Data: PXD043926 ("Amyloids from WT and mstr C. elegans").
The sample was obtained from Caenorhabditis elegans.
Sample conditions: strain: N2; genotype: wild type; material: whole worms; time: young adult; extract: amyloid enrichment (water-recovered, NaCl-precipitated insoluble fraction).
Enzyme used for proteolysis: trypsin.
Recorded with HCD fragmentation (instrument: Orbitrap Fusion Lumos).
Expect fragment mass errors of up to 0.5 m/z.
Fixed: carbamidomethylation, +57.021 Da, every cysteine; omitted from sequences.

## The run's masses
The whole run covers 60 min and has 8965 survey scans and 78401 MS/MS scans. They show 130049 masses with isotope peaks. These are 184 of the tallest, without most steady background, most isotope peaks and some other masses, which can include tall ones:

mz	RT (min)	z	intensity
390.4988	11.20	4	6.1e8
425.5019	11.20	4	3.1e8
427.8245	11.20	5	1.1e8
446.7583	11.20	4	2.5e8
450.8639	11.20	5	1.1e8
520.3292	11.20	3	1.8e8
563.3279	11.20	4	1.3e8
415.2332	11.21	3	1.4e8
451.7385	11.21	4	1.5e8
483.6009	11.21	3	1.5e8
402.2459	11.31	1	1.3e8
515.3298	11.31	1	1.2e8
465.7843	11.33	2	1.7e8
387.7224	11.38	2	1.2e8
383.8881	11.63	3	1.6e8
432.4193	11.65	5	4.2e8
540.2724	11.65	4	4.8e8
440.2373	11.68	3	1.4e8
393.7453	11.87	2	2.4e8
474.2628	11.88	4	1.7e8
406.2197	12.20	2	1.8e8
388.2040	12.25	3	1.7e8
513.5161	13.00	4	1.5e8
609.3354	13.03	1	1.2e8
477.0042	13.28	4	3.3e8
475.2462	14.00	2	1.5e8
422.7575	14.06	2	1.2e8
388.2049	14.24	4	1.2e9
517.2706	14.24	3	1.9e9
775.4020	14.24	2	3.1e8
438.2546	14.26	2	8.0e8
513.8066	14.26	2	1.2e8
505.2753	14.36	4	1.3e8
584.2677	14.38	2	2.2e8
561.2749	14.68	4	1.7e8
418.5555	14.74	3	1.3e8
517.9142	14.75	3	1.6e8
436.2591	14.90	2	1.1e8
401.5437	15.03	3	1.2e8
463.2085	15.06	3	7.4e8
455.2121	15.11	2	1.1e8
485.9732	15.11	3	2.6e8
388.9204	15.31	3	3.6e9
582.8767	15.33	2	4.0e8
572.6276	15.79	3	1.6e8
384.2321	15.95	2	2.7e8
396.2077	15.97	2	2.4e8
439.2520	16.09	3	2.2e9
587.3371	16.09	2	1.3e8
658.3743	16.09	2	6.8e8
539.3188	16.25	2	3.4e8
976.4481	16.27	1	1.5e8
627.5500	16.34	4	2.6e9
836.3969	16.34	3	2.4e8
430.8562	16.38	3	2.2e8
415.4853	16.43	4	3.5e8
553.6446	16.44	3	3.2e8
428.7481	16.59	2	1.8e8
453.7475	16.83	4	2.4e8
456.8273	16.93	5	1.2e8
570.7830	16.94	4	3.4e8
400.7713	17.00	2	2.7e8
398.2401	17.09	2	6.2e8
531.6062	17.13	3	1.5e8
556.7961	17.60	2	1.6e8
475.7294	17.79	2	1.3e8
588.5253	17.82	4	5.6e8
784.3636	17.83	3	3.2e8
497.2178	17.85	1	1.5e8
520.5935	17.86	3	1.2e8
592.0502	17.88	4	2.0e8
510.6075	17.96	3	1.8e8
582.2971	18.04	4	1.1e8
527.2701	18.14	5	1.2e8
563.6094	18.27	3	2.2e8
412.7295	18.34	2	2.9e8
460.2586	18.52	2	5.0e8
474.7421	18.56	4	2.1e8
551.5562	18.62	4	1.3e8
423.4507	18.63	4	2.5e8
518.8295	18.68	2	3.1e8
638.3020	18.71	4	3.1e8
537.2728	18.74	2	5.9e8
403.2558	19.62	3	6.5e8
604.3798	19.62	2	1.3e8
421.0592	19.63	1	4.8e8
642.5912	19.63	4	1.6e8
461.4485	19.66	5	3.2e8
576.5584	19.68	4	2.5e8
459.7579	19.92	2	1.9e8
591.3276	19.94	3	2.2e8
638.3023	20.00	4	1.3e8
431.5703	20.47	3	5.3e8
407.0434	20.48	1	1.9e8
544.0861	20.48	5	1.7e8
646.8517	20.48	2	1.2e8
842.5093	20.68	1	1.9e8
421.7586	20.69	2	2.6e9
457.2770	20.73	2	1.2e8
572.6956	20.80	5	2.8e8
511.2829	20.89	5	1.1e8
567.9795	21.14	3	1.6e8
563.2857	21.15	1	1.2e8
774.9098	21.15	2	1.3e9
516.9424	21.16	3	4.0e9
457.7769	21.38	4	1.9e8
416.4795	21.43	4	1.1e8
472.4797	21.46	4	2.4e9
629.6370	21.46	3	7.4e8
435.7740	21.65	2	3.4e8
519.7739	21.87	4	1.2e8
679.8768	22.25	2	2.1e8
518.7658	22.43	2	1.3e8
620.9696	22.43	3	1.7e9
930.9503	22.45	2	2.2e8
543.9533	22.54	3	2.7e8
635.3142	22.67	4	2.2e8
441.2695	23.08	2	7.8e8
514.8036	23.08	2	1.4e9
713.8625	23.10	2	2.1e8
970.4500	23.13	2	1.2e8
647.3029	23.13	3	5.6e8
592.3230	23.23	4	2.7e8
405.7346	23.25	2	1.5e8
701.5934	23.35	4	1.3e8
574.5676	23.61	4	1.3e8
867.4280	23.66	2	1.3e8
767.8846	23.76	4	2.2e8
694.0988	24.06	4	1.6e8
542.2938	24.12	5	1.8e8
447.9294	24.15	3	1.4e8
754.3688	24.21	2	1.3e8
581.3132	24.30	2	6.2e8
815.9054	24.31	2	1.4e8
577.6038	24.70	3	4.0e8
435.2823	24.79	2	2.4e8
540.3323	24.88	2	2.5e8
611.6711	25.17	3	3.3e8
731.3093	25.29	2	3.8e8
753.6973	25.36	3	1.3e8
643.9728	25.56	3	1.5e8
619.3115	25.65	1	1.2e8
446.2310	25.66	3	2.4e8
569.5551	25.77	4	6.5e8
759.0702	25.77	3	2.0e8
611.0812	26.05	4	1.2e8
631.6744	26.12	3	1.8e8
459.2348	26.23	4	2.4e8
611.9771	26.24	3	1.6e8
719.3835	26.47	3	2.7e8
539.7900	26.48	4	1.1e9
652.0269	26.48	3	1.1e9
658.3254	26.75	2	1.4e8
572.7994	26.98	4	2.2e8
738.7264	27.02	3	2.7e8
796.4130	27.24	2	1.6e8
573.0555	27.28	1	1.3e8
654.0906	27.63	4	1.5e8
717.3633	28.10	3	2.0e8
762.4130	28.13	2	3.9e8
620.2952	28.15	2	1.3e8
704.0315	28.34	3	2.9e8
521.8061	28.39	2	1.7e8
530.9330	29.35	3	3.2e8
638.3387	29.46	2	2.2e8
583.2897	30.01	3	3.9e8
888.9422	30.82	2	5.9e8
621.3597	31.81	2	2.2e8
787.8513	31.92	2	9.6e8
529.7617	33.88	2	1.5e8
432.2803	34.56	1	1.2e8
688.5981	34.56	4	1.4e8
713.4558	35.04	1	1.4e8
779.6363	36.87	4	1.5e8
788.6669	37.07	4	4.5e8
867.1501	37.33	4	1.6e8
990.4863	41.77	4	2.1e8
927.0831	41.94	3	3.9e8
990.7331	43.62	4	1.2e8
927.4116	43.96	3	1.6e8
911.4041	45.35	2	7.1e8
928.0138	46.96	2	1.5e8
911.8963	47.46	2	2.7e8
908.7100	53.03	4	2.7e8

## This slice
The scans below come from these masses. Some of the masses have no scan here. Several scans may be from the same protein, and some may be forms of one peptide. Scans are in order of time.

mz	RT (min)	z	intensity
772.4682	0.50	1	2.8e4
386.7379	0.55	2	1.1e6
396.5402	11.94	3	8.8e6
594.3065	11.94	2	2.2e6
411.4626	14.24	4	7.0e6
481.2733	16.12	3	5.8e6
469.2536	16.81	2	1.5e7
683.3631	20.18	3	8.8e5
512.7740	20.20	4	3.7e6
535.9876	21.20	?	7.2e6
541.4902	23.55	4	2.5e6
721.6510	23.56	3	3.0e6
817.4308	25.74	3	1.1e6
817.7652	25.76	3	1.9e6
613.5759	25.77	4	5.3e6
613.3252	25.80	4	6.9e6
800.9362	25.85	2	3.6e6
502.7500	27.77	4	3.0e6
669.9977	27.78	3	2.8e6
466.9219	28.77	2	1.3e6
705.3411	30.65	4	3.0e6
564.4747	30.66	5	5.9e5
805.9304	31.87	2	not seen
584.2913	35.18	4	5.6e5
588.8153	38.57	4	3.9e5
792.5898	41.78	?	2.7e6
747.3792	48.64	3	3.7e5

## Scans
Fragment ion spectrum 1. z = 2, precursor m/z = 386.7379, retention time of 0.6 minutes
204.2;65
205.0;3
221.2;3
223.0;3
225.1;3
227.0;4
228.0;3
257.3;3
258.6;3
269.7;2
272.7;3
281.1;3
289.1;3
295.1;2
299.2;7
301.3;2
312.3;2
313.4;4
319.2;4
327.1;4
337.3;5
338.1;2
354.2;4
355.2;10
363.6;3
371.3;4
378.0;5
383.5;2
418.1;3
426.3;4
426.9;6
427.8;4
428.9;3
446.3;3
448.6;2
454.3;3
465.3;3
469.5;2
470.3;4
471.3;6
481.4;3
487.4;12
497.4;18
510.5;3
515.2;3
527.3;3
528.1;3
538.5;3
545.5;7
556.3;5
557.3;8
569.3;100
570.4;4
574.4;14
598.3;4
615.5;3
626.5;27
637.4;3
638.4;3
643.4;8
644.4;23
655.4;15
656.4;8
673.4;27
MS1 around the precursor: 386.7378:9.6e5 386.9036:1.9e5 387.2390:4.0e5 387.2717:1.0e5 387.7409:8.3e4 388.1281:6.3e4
First choice: VVRVDGK [almost certain, 99%]
Protein: Small ribosomal subunit protein eS4 (rps-4, Q9N3X2)
Marked peaks: 204.2 (y2), 319.2 (y3), 355.2 (b3), 454.3 (b4), 556.3 (y5-H2O), 557.3 (y5-NH3), 569.3 (b5), 570.4 (b5 13C), 574.4 (y5), 626.5 (b6), 655.4 (y6-H2O), 656.4 (y6-H2O 13C), 673.4 (y6)

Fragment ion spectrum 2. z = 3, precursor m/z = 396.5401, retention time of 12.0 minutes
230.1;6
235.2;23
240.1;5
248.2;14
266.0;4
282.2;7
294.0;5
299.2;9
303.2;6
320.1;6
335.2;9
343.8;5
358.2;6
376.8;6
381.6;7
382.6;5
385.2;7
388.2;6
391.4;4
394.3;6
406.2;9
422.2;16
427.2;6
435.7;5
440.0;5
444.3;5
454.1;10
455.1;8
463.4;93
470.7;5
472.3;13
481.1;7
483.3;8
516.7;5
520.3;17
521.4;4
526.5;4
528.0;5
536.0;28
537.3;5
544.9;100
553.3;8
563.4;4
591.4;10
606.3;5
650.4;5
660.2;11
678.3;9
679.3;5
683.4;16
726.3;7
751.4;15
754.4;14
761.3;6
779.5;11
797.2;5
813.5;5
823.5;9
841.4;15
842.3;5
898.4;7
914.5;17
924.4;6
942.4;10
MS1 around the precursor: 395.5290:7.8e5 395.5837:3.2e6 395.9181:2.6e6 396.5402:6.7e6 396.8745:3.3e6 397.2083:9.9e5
First choice: VYYRAEASTK [almost certain, 99%]
Protein: COX5B-domain-containing protein (cox-5b, P90849)
Marked peaks: 230.1 (y2-H2O), 235.2 (a2), 248.2 (y2), 335.2 (y3), 388.2 (y4-H2O), 406.2 (y4), 427.2 (b7(2+)), 463.4 (y8(2+)), 544.9 (y9(2+)), 606.3 (y6)

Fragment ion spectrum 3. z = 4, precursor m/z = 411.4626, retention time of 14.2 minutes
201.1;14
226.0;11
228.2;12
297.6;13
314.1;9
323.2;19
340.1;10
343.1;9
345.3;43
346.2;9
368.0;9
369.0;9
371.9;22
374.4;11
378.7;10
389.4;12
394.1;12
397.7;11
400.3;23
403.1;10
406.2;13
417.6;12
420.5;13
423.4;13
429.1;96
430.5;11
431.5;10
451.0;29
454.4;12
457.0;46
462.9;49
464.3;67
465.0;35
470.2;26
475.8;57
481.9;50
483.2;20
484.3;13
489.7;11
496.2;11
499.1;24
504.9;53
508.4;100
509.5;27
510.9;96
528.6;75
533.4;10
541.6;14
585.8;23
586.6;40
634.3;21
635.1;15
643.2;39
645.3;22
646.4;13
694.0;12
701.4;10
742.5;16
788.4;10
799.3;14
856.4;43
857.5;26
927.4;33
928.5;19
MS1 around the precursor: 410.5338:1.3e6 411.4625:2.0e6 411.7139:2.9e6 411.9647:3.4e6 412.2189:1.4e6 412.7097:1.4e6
First choice: LSGTNDKAGGPHYGLR [almost certain, 99%]
Protein: Multifunctional fusion protein (alh-6, G5EC31)
Marked peaks: 201.1 (b2), 323.2 (y5(2+)), 345.3 (y3), 371.9 (y6(2+)), 394.1 (b8(2+)), 400.3 (y7(2+)), 429.1 (y8(2+) or y12(3+)), 462.9 (y13(3+)), 464.3 (y9(2+)), 481.9 (y14(3+)), 508.4 (y4), 509.5 (y4 13C), 510.9 (y15(3+)), 528.6 (y10(2+)), 585.8 (y11(2+)), 643.2 (y12(2+)), 645.3 (y5), 742.5 (y6), 799.3 (y7), 856.4 (y8), 857.5 (y8 13C), 927.4 (y9), 928.5 (y9 13C)

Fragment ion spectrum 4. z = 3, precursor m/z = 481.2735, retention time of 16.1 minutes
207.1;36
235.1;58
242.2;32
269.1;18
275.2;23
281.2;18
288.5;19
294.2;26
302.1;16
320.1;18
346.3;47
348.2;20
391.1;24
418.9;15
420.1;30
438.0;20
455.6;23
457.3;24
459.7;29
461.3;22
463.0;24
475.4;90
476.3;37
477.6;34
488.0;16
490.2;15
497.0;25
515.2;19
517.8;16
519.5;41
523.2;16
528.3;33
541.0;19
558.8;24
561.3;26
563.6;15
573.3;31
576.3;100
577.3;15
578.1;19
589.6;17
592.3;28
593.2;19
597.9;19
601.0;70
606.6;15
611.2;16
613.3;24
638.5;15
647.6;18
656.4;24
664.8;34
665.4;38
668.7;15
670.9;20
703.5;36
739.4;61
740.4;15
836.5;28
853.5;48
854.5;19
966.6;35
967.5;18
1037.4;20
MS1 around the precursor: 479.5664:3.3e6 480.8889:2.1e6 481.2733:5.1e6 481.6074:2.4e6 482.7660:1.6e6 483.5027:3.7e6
First choice: LKYALNYTEAKK [almost certain, 99%]
Protein: Small ribosomal subunit protein eS4 (rps-4, Q9N3X2)
Marked peaks: 242.2 (b2), 275.2 (y2), 346.3 (y3), 457.3 (y4-H2O), 475.4 (y4), 519.5 (y9(2+)), 576.3 (y5), 577.3 (y5 13C), 601.0 (y10(2+)), 665.4 (y11(2+)), 703.5 (b6), 739.4 (y6), 740.4 (y6 13C), 836.5 (y7-NH3), 853.5 (y7), 854.5 (y7 13C), 966.6 (y8)

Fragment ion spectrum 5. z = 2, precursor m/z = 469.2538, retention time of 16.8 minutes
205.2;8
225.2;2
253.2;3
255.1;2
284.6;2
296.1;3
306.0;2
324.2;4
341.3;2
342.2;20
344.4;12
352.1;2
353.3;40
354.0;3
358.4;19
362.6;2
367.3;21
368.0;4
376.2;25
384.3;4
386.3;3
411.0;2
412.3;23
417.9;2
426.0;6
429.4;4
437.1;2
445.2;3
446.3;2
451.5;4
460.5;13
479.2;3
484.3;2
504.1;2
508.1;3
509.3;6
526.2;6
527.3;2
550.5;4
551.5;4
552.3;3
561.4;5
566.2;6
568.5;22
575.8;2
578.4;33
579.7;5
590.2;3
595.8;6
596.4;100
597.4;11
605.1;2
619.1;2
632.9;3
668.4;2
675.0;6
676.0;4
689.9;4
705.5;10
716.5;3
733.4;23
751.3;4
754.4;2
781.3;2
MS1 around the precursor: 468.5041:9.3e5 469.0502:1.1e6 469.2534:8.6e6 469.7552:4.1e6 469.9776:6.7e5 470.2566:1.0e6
First choice: RLAAPSHW [almost certain, 99%]
Protein: Small ribosomal subunit protein eS4 (rps-4, Q9N3X2)
Marked peaks: 205.2 (y1), 253.2 (b2-NH3), 341.3 (b3), 342.2 (y2), 358.4 (b7-H2O(2+)), 367.3 (b7(2+)), 412.3 (b4), 460.5 (prec-H2O(2+)), 509.3 (b5), 578.4 (b6-H2O), 596.4 (b6), 597.4 (y5), 668.4 (y6), 705.5 (a7), 716.5 (b7-NH3), 733.4 (b7)

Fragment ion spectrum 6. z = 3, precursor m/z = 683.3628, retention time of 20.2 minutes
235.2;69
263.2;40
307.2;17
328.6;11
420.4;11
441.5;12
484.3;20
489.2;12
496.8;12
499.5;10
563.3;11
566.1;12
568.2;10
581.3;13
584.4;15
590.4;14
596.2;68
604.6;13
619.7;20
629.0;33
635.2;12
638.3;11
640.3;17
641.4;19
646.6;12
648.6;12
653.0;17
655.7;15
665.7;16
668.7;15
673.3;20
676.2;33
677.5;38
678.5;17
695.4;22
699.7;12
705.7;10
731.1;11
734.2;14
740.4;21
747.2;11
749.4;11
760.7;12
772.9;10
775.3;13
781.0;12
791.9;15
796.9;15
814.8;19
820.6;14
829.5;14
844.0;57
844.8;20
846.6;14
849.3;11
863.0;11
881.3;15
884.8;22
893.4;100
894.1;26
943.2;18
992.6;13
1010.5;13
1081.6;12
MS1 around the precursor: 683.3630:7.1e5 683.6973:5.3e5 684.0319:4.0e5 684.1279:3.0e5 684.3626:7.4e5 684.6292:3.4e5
First choice: YVVHRIQAAEADFKLCK [almost certain, 99%]
Protein: Small ribosomal subunit protein eS4 (rps-4, Q9N3X2)
Marked peaks: 235.2 (a2), 263.2 (b2), 307.2 (y2), 420.4 (y3), 441.5 (y7(2+)), 484.3 (b8(2+)), 499.5 (b4), 584.4 (b10(2+)), 596.2 (y15(3+)), 629.0 (y16(3+) or b16-H2O(3+)), 695.4 (y5), 844.0 (y14(2+)), 893.4 (y15(2+)), 1010.5 (y8), 1081.6 (y9)

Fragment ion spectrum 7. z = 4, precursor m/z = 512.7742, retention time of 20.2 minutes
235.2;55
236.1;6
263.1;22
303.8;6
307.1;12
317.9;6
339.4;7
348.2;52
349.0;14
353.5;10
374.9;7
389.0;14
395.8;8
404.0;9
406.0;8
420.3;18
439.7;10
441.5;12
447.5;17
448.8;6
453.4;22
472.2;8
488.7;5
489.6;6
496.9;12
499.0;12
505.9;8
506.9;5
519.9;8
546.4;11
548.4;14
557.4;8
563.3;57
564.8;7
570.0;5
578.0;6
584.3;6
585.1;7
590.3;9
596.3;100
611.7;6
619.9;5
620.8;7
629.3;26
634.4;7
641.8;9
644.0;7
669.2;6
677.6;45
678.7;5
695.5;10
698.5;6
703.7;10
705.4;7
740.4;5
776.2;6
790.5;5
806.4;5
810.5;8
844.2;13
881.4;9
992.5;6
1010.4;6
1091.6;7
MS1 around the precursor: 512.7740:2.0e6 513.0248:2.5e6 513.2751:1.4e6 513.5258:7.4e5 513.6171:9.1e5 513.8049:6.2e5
Same neutral mass as scan 6, at another charge and at about the same time. The peaks in common include that scan's b10(2+), y2, y3, y5, y7(2+), y8, y14(2+) and y15(3+).
First choice: YVVHRIQAAEADFKLCK [almost certain, 99%]
Protein: Small ribosomal subunit protein eS4 (rps-4, Q9N3X2)
Marked peaks: 235.2 (a2), 263.1 (b2), 307.1 (y2), 348.2 (y5(2+)), 420.3 (y3), 441.5 (y7(2+)), 448.8 (b7(2+)), 496.9 (y8-H2O(2+)), 505.9 (y8(2+)), 519.9 (b9(2+)), 548.4 (y4), 563.3 (y14(3+)), 584.3 (b10(2+)), 596.3 (y15(3+)), 619.9 (b11(2+)), 677.6 (b12(2+)), 695.5 (y5), 810.5 (y6), 844.2 (y14(2+)), 881.4 (y7), 992.5 (y8-H2O), 1010.4 (y8)

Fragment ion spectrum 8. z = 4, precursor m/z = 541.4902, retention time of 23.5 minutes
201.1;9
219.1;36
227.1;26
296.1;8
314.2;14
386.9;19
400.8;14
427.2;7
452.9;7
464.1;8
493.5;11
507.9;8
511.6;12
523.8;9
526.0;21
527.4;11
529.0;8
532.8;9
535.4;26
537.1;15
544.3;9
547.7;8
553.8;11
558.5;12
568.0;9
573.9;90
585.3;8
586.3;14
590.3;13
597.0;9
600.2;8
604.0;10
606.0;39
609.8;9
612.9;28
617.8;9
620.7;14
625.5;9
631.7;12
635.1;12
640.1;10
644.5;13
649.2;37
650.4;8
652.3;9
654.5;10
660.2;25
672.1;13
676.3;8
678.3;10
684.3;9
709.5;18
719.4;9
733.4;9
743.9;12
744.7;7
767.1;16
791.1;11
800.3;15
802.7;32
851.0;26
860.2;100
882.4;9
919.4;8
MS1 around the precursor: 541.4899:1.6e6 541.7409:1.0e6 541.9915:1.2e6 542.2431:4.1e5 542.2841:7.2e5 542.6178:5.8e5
First choice: RCECGHWFKGVDADPESI [almost certain, 99%]
Protein: COX5B-domain-containing protein (cox-5b, P90849)
Marked peaks: 201.1 (y2-H2O), 219.1 (y2), 400.8 (b6(2+)), 427.2 (y4-H2O), 537.1 (prec-H2O(4+)), 573.9 (b14(3+)), 606.0 (b4 or b15(3+)), 649.2 (b16(3+)), 709.5 (b11(2+)), 767.1 (b12(2+)), 800.3 (b6), 802.7 (b13(2+)), 860.2 (b14(2+))

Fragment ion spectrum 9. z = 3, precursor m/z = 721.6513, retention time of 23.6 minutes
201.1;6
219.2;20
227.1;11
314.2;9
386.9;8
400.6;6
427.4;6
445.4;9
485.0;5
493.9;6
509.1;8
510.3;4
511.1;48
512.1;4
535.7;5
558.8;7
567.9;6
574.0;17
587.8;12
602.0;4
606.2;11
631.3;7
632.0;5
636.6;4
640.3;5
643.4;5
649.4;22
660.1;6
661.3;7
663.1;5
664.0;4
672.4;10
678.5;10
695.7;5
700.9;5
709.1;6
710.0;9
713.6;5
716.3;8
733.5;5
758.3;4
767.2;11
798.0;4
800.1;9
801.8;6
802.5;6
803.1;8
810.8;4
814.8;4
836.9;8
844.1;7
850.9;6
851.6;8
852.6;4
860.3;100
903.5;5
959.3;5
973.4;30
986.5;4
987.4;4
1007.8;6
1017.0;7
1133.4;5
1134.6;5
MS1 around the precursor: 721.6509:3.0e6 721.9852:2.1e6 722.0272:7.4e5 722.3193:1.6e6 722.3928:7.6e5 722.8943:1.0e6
The same neutral mass as scan 8, at another charge and at about the same time. Shared peaks include that scan's b6, b12(2+), b14(2+) and y2.
First choice: RCECGHWFKGVDADPESI [almost certain, 99%]
Protein: COX5B-domain-containing protein (cox-5b, P90849)
Marked peaks: 201.1 (y2-H2O), 219.2 (y2), 445.4 (y4), 606.2 (b4), 663.1 (b5), 767.2 (b12(2+)), 800.1 (b6), 860.3 (b14(2+)), 973.4 (b16(2+)), 986.5 (b7), 1133.4 (b8)

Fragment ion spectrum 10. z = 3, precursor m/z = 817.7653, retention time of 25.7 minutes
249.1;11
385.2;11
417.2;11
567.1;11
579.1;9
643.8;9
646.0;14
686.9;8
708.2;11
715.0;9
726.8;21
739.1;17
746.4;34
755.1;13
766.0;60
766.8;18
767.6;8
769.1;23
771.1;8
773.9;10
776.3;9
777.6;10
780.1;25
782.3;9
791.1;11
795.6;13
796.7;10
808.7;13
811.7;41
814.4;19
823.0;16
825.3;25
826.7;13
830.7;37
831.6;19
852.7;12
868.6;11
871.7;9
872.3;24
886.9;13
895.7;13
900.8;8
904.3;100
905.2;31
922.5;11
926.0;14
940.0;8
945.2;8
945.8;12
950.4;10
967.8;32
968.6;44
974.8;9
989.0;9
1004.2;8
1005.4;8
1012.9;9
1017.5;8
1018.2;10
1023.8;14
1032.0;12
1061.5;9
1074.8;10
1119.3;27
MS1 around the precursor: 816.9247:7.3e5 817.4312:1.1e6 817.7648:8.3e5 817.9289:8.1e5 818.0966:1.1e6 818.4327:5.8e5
First choice: ITDSVKFEPGNLAYVTGGRNVGR picked at isotope +1 [highly likely, 85%]; else none of these [less likely, 15%]
Protein: Small ribosomal subunit protein eS4 (rps-4, Q9N3X2)
Marked peaks: 417.2 (b4), 646.0 (y18(3+)), 686.9 (b13(2+)), 746.4 (y21(3+)), 766.0 (y15(2+)), 811.7 (prec-H2O(3+)), 830.7 (y16(2+)), 868.6 (b16(2+)), 904.3 (y17(2+)), 967.8 (y18(2+)), 1017.5 (b9 or y19(2+)), 1061.5 (y10-NH3 or y20(2+))

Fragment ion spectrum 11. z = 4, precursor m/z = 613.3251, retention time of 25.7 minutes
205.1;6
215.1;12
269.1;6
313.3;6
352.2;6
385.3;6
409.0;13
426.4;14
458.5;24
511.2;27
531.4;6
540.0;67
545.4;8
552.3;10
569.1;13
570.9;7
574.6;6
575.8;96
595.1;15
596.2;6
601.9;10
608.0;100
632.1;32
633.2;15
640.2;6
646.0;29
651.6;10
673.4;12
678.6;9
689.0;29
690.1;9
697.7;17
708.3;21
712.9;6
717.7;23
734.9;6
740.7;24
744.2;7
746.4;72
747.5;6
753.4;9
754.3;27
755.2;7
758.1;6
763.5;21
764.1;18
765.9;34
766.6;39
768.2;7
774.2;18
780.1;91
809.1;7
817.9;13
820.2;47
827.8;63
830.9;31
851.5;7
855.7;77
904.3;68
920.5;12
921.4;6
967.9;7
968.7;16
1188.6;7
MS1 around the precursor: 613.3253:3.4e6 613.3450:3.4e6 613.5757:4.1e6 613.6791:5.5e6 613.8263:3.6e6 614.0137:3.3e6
First choice: ITDSVKFEPGNLAYVTGGRNVGR [almost certain, 99%]
Protein: Small ribosomal subunit protein eS4 (rps-4, Q9N3X2)
Marked peaks: 215.1 (b2), 409.0 (y8(2+)), 458.5 (y9(2+)), 511.2 (y15(3+)), 540.0 (y10(2+)), 595.1 (b11(2+)), 632.1 (y12(2+)), 646.0 (y18(3+)), 651.6 (b12(2+)), 689.0 (y13(2+)), 717.7 (y14(2+)), 746.4 (y21(3+)), 763.5 (a7), 765.9 (y15(2+)), 780.1 (y22(3+)), 809.1 (b15-H2O(2+)), 817.9 (b15(2+)), 830.9 (y16(2+)), 904.3 (y17(2+)), 920.5 (b8), 921.4 (b8 13C), 967.9 (y18(2+)), 1188.6 (b11)

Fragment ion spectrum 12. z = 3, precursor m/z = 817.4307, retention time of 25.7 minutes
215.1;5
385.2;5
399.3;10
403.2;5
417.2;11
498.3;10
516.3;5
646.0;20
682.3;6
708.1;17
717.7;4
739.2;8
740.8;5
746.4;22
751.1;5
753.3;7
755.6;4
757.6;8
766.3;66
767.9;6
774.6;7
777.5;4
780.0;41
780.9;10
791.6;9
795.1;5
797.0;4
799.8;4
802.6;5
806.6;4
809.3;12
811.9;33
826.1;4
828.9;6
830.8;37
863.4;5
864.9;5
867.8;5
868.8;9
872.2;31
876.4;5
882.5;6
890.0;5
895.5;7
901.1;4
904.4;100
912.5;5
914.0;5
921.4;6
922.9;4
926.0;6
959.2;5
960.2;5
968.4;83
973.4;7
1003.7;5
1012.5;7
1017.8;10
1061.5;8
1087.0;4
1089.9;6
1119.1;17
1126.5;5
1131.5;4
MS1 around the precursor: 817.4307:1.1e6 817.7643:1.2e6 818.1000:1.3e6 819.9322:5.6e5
The same neutral mass as scan 11, at another charge and at about the same time. Recurring here: that scan's y14(2+), y15(2+), y16(2+), y17(2+), y18(3+), y21(3+) and y22(3+).
First choice: ITDSVKFEPGNLAYVTGGRNVGR [almost certain, 99%]
Protein: Small ribosomal subunit protein eS4 (rps-4, Q9N3X2)
Marked peaks: 399.3 (b4-H2O), 417.2 (b4), 498.3 (b5-H2O), 516.3 (b5), 646.0 (y18(3+)), 708.1 (y20(3+)), 717.7 (y14(2+)), 746.4 (y21(3+)), 766.3 (y15(2+)), 780.0 (y22(3+)), 791.6 (b7), 809.3 (b15-H2O(2+)), 811.9 (prec-H2O(3+)), 830.8 (y16(2+)), 868.8 (b16(2+)), 904.4 (y17(2+)), 968.4 (y18(2+)), 1003.7 (b19(2+)), 1017.8 (y19(2+) or b9)

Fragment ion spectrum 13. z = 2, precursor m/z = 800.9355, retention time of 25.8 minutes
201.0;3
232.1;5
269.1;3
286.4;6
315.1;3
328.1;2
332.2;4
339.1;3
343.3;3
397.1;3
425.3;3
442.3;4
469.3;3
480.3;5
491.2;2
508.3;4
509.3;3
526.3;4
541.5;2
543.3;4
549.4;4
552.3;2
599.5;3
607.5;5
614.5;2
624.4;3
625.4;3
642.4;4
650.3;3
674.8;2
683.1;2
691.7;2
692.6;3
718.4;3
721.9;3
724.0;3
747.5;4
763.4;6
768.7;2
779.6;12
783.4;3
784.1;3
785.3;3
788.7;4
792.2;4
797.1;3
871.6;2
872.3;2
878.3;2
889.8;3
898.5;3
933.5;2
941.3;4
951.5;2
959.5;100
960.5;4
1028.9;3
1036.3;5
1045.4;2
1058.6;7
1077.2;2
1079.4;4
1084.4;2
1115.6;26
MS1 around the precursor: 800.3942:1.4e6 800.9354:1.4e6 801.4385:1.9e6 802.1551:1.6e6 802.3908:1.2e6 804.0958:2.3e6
First choice: TVNK(+43.01)GVPVLTTTDGR [highly likely, 90%]
Protein: Small ribosomal subunit protein eS4 (rps-4, Q9N3X2)
Marked peaks: 232.1 (y2), 315.1 (b3), 469.3 (b4-NH3), 526.3 (b5-NH3), 543.3 (b5), 624.4 (b6-H2O), 625.4 (b6-NH3), 642.4 (b6), 650.3 (y6), 763.4 (y7), 933.5 (b9-H2O), 951.5 (b9), 959.5 (y9), 960.5 (y9 13C), 1058.6 (y10), 1115.6 (y11)

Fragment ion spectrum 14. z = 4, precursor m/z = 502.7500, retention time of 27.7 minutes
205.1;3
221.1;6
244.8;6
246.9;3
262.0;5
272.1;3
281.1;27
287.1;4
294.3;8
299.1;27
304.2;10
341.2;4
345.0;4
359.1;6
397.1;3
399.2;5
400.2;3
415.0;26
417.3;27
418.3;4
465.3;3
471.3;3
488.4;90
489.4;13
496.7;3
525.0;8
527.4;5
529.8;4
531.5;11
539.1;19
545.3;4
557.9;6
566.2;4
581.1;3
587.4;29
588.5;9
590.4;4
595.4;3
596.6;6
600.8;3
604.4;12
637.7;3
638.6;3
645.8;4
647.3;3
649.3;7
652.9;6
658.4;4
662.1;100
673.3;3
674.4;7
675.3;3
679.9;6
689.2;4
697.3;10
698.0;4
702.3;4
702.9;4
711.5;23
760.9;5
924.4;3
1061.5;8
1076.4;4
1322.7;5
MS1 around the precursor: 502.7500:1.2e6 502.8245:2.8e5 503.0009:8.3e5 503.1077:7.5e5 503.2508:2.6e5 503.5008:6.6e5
First choice: TCHKFPTGFMDVVAIER [almost certain, 99%]
Protein: Small ribosomal subunit protein eS4 (rps-4, Q9N3X2)
Marked peaks: 244.8 (y4(2+)), 262.0 (b2), 287.1 (y2-NH3), 294.3 (y5(2+)), 304.2 (y2), 417.3 (y3), 418.3 (y3 13C), 465.3 (b8(2+)), 471.3 (y4-NH3), 488.4 (y4), 489.4 (y4 13C), 527.4 (b4), 529.8 (b9-H2O(2+)), 539.1 (b9(2+)), 587.4 (y5), 588.5 (y5 13C), 604.4 (b10(2+)), 652.9 (b11-H2O(2+)), 662.1 (b11(2+)), 674.4 (b5), 675.3 (b5 13C), 711.5 (b12(2+)), 760.9 (b13(2+)), 1076.4 (b9), 1322.7 (b11)

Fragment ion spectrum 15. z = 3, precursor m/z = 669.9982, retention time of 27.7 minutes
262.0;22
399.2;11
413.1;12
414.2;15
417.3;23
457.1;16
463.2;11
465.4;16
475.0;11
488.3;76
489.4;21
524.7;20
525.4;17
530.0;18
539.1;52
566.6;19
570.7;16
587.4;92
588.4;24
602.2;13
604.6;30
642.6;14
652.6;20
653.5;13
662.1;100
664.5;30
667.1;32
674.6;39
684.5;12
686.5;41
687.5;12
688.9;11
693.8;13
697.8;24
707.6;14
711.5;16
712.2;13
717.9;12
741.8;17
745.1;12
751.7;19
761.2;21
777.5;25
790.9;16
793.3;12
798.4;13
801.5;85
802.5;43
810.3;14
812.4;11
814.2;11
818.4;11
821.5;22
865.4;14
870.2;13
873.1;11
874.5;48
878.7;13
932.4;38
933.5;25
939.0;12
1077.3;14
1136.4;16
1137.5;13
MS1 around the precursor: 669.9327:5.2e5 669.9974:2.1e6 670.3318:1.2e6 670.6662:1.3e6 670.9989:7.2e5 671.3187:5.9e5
Same neutral mass as scan 14, at another charge and at about the same time. The peaks in common include scan 14's b9(2+), b10(2+), b11(2+), b12(2+), b13(2+), y3, y4 and y5.
First choice: TCHKFPTGFMDVVAIER [almost certain, 99%]
Protein: Small ribosomal subunit protein eS4 (rps-4, Q9N3X2)
Marked peaks: 262.0 (b2), 399.2 (b3), 417.3 (y3), 465.4 (b8(2+)), 488.3 (y4), 489.4 (y4 13C), 539.1 (b9(2+)), 587.4 (y5), 588.4 (y5 13C), 604.6 (b10(2+)), 662.1 (b11(2+)), 686.5 (y6), 687.5 (y6 13C), 711.5 (b12(2+)), 741.8 (y13(2+)), 761.2 (b13(2+)), 801.5 (y7), 802.5 (y7 13C), 932.4 (y8), 933.5 (y8 13C), 1136.4 (y10), 1137.5 (y10 13C)

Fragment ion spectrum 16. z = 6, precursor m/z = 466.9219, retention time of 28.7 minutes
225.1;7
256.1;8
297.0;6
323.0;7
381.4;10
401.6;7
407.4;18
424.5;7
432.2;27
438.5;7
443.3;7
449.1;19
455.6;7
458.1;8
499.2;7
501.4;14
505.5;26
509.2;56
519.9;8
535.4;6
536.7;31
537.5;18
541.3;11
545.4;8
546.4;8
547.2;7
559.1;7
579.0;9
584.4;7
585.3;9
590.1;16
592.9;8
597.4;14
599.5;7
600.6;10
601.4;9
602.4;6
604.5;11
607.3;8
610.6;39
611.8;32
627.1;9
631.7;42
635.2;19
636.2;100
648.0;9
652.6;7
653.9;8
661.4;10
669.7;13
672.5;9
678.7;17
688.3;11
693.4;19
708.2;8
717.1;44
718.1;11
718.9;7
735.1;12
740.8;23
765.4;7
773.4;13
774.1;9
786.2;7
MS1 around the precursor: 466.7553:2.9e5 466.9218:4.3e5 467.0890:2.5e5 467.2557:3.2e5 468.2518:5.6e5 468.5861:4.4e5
First choice: LAAPSHWMLDKLGGVFAVRPNPGPHK picked at isotope +1 [almost certain, 99%]
Protein: Small ribosomal subunit protein eS4 (rps-4, Q9N3X2)
Marked peaks: 256.1 (b3), 381.4 (y3), 501.4 (y9(2+)), 535.4 (y5), 536.7 (y10(2+)), 610.6 (y11(2+)), 688.3 (y13(2+)), 717.1 (y14(2+)), 773.4 (y15(2+))

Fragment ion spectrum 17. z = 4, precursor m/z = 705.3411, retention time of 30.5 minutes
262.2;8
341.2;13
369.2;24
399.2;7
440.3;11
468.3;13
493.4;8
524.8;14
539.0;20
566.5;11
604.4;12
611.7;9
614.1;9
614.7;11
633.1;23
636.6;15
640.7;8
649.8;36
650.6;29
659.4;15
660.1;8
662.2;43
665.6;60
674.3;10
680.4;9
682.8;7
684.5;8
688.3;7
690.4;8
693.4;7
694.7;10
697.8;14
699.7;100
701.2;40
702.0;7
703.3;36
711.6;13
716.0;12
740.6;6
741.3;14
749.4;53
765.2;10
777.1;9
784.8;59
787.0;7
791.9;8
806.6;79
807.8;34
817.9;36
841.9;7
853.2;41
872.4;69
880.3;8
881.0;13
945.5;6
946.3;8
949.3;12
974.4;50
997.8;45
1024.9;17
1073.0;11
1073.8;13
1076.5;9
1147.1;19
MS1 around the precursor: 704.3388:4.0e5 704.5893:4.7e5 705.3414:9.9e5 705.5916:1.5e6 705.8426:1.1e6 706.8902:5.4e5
Relative to scan 15, the neutral mass is about 810.36 Da heavier. Recurring here: scan 15's b2, b3, b9(2+), b10(2+), b11(2+) and b12(2+).
First choice: TCHKFPTGFMDVVAIERTNEYFR [almost certain, 99%]
Protein: Small ribosomal subunit protein eS4 (rps-4, Q9N3X2)
Marked peaks: 262.2 (b2), 399.2 (b3), 468.3 (y3-NH3), 493.4 (y7(2+)), 539.0 (b9(2+)), 604.4 (b10(2+)), 614.1 (y4), 649.8 (y16(3+) or y10(2+)), 662.2 (b11(2+)), 674.3 (b5), 690.4 (y11-H2O(2+)), 699.7 (y11(2+)), 701.2 (prec-H2O(4+)), 711.6 (b12(2+)), 716.0 (y18(3+)), 749.4 (y12(2+)), 806.6 (y13(2+)), 853.2 (b15(2+) or y21(3+)), 872.4 (b7 or y14(2+)), 945.5 (y15(2+)), 974.4 (y16(2+)), 1024.9 (y17(2+)), 1073.0 (y18(2+)), 1076.5 (b9)

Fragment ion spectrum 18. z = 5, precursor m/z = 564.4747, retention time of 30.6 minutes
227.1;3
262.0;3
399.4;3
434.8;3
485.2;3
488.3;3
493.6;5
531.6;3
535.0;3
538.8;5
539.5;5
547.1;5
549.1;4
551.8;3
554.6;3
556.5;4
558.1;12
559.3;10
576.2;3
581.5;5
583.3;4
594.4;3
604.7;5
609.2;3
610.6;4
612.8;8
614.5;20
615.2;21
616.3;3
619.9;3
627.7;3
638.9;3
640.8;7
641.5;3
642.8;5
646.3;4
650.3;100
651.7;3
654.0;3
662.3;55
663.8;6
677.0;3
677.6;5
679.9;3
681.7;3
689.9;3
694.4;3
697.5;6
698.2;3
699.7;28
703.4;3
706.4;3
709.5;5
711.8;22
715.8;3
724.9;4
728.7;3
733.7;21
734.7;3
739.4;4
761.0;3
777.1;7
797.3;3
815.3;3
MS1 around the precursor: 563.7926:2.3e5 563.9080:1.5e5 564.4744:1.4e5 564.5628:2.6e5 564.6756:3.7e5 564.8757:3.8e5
The same neutral mass as scan 17, in a different charge state and at about the same time. Shared peaks include scan 17's b2, b12(2+) and y11(2+).
First choice: TCHKFPTGFMDVVAIERTNEYFR [almost certain, 99%]
Protein: Small ribosomal subunit protein eS4 (rps-4, Q9N3X2)
Marked peaks: 262.0 (b2), 485.2 (y3), 558.1 (y8(2+)), 614.5 (y4 or y9(2+)), 699.7 (y11(2+)), 711.8 (b12(2+))

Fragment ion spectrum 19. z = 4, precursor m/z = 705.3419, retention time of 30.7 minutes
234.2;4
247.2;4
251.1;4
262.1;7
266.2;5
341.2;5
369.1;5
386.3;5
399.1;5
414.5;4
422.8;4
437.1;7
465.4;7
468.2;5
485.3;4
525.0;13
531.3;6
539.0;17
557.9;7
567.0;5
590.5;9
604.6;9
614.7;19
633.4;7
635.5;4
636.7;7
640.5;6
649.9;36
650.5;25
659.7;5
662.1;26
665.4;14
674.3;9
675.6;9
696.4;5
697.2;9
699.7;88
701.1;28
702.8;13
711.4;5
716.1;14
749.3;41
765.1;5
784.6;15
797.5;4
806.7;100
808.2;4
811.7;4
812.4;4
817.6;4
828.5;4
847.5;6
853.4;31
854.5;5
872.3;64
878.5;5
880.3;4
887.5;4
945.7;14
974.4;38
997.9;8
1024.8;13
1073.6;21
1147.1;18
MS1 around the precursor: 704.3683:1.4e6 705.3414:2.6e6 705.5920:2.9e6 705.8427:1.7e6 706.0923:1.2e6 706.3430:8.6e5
Same neutral mass as scan 18, in a different charge state and at about the same time. The peaks in common include that scan's b2, y3, y8(2+) and y11(2+).
First choice: TCHKFPTGFMDVVAIERTNEYFR [almost certain, 99%]
Protein: Small ribosomal subunit protein eS4 (rps-4, Q9N3X2)
Marked peaks: 262.1 (b2), 386.3 (b6(2+)), 399.1 (b3), 465.4 (b8(2+)), 468.2 (y3-NH3), 485.3 (y3), 539.0 (b9(2+)), 557.9 (y8(2+)), 604.6 (b10(2+)), 649.9 (y16(3+) or y10(2+)), 662.1 (b11(2+)), 674.3 (b5), 699.7 (y11(2+)), 701.1 (prec-H2O(4+)), 716.1 (y18(3+)), 749.3 (y12(2+)), 806.7 (y13(2+)), 853.4 (b15(2+) or y21(3+)), 872.3 (b7 or y14(2+)), 945.7 (y15(2+)), 974.4 (y16(2+)), 1024.8 (y17(2+))

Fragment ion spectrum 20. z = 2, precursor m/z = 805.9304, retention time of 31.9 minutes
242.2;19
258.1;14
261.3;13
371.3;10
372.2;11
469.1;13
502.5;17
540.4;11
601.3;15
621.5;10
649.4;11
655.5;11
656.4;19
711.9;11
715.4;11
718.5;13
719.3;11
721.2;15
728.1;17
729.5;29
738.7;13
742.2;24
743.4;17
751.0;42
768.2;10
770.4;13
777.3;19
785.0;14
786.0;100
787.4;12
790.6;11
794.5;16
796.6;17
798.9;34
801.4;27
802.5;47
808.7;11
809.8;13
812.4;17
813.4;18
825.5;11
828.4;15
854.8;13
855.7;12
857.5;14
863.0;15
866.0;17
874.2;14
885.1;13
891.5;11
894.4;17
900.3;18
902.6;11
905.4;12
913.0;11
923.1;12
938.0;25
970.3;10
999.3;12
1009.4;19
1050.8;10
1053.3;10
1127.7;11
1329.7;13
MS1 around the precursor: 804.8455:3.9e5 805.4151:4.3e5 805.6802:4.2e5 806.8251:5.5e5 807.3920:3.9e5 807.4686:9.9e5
First choice: unidentified

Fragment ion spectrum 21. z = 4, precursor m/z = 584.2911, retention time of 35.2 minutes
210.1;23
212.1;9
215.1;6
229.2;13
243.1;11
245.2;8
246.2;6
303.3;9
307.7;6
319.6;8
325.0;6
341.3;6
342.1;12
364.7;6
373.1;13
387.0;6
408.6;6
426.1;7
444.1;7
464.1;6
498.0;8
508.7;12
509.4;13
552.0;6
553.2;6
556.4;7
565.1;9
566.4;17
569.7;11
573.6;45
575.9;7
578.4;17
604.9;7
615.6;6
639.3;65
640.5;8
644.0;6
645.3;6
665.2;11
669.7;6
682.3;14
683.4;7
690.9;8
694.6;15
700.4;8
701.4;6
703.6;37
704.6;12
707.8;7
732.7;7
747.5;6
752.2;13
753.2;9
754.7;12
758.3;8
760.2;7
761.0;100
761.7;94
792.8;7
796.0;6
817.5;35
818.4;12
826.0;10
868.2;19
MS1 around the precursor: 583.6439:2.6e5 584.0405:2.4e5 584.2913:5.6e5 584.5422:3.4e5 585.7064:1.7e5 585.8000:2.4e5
First choice: unknown

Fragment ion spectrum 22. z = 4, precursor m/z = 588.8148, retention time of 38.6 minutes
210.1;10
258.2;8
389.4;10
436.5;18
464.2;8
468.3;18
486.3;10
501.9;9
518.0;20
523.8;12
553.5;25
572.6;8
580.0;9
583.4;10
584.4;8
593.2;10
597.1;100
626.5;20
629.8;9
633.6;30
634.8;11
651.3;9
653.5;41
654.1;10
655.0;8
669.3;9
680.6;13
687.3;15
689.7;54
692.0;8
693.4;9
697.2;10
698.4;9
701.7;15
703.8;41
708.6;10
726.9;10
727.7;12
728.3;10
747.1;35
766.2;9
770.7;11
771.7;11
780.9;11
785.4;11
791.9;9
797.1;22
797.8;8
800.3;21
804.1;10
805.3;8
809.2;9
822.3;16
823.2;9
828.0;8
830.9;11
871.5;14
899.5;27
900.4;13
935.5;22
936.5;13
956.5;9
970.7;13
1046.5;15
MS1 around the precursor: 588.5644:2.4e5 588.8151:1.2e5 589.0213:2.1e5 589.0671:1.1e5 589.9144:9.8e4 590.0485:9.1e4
First choice: LGDVRDGSVFLSAVIDDKAFAR picked at isotope +1 [almost certain, 99%]
Protein: Multifunctional fusion protein (alh-6, G5EC31)
Marked peaks: 258.2 (a3), 464.2 (y4), 468.3 (y8(2+)), 518.0 (y9(2+) or y14(3+)), 523.8 (b10(2+)), 553.5 (y10(2+)), 597.1 (y11(2+)), 653.5 (y12(2+)), 689.7 (y19(3+)), 726.9 (y13(2+)), 747.1 (y21(3+)), 800.3 (b8), 822.3 (y7), 871.5 (b17-H2O(2+) or a9), 899.5 (b9), 900.4 (b9 13C), 935.5 (y8), 936.5 (y8 13C), 1046.5 (b10)

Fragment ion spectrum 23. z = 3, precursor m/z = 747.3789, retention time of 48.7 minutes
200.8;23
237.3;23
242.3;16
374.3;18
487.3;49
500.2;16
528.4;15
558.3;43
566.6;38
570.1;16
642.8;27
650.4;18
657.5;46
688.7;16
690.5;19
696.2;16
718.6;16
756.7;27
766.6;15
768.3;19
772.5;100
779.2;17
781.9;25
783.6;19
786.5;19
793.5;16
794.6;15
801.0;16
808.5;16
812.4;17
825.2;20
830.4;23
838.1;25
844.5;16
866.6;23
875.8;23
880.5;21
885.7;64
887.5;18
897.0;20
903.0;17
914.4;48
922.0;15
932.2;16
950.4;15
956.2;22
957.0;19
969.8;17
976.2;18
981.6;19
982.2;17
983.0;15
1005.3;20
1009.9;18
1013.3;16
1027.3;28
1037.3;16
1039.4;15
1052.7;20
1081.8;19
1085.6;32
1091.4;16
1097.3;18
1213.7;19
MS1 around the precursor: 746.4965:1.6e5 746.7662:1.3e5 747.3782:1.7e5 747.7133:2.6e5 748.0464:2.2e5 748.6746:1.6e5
First choice: YTYATGEQIQEAIDVALQAR [almost certain, 99%]
Protein: Multifunctional fusion protein (alh-6, G5EC31)
Marked peaks: 374.3 (y3), 487.3 (y4), 558.3 (y5), 642.8 (b11(2+)), 657.5 (y6), 768.3 (b7-H2O), 772.5 (y7), 783.6 (b14-H2O(2+) or y14-H2O(2+)), 786.5 (b7), 885.7 (y8), 914.4 (b8), 1039.4 (y19(2+)), 1085.6 (y10), 1213.7 (y11)

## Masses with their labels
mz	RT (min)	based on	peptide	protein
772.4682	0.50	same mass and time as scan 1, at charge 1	VVRVDGK	rps-4
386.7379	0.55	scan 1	VVRVDGK	rps-4
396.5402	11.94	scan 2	VYYRAEASTK	cox-5b
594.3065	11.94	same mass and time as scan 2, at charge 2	VYYRAEASTK	cox-5b
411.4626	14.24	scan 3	LSGTNDKAGGPHYGLR	alh-6
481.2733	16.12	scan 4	LKYALNYTEAKK	rps-4
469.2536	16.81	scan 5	RLAAPSHW	rps-4
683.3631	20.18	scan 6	YVVHRIQAAEADFKLCK	rps-4
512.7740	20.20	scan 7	YVVHRIQAAEADFKLCK	rps-4
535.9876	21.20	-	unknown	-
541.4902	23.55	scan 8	RCECGHWFKGVDADPESI	cox-5b
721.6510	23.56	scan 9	RCECGHWFKGVDADPESI	cox-5b
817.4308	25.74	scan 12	ITDSVKFEPGNLAYVTGGRNVGR	rps-4
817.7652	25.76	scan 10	ITDSVKFEPGNLAYVTGGRNVGR picked at isotope +1	rps-4
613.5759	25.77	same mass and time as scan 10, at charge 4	ITDSVKFEPGNLAYVTGGRNVGR picked at isotope +1	rps-4
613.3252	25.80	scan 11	ITDSVKFEPGNLAYVTGGRNVGR	rps-4
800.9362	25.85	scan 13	TVNK(+43.01)GVPVLTTTDGR	rps-4
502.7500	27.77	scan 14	TCHKFPTGFMDVVAIER	rps-4
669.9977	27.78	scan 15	TCHKFPTGFMDVVAIER	rps-4
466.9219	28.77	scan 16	LAAPSHWMLDKLGGVFAVRPNPGPHK picked at isotope +1	rps-4
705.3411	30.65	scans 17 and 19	TCHKFPTGFMDVVAIERTNEYFR	rps-4
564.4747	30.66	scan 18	TCHKFPTGFMDVVAIERTNEYFR	rps-4
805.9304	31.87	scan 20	unknown	-
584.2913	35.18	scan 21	unknown	-
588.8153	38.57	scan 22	LGDVRDGSVFLSAVIDDKAFAR picked at isotope +1	alh-6
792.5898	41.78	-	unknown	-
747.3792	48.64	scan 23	YTYATGEQIQEAIDVALQAR	alh-6

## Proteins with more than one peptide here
- Scans 1, 4, 5, 6, 7, 10, 11, 12, 13, 14, 15, 16, 17, 18 and 19: 9 peptides of Small ribosomal subunit protein eS4 (rps-4, Q9N3X2). These scans cover residues 10-36, 51-62, 68-74, 77-99, 108-124, 130-144 and 168-190 of its 259 residues.
- Scans 2, 8 and 9: 2 peptides of COX5B-domain-containing protein (cox-5b, P90849). These scans cover residues 68-77 and 115-132 of its 132 residues.
- Scans 3, 22 and 23: 3 peptides of Multifunctional fusion protein (alh-6, G5EC31). These scans cover residues 94-113, 377-398 and 525-540 of its 563 residues.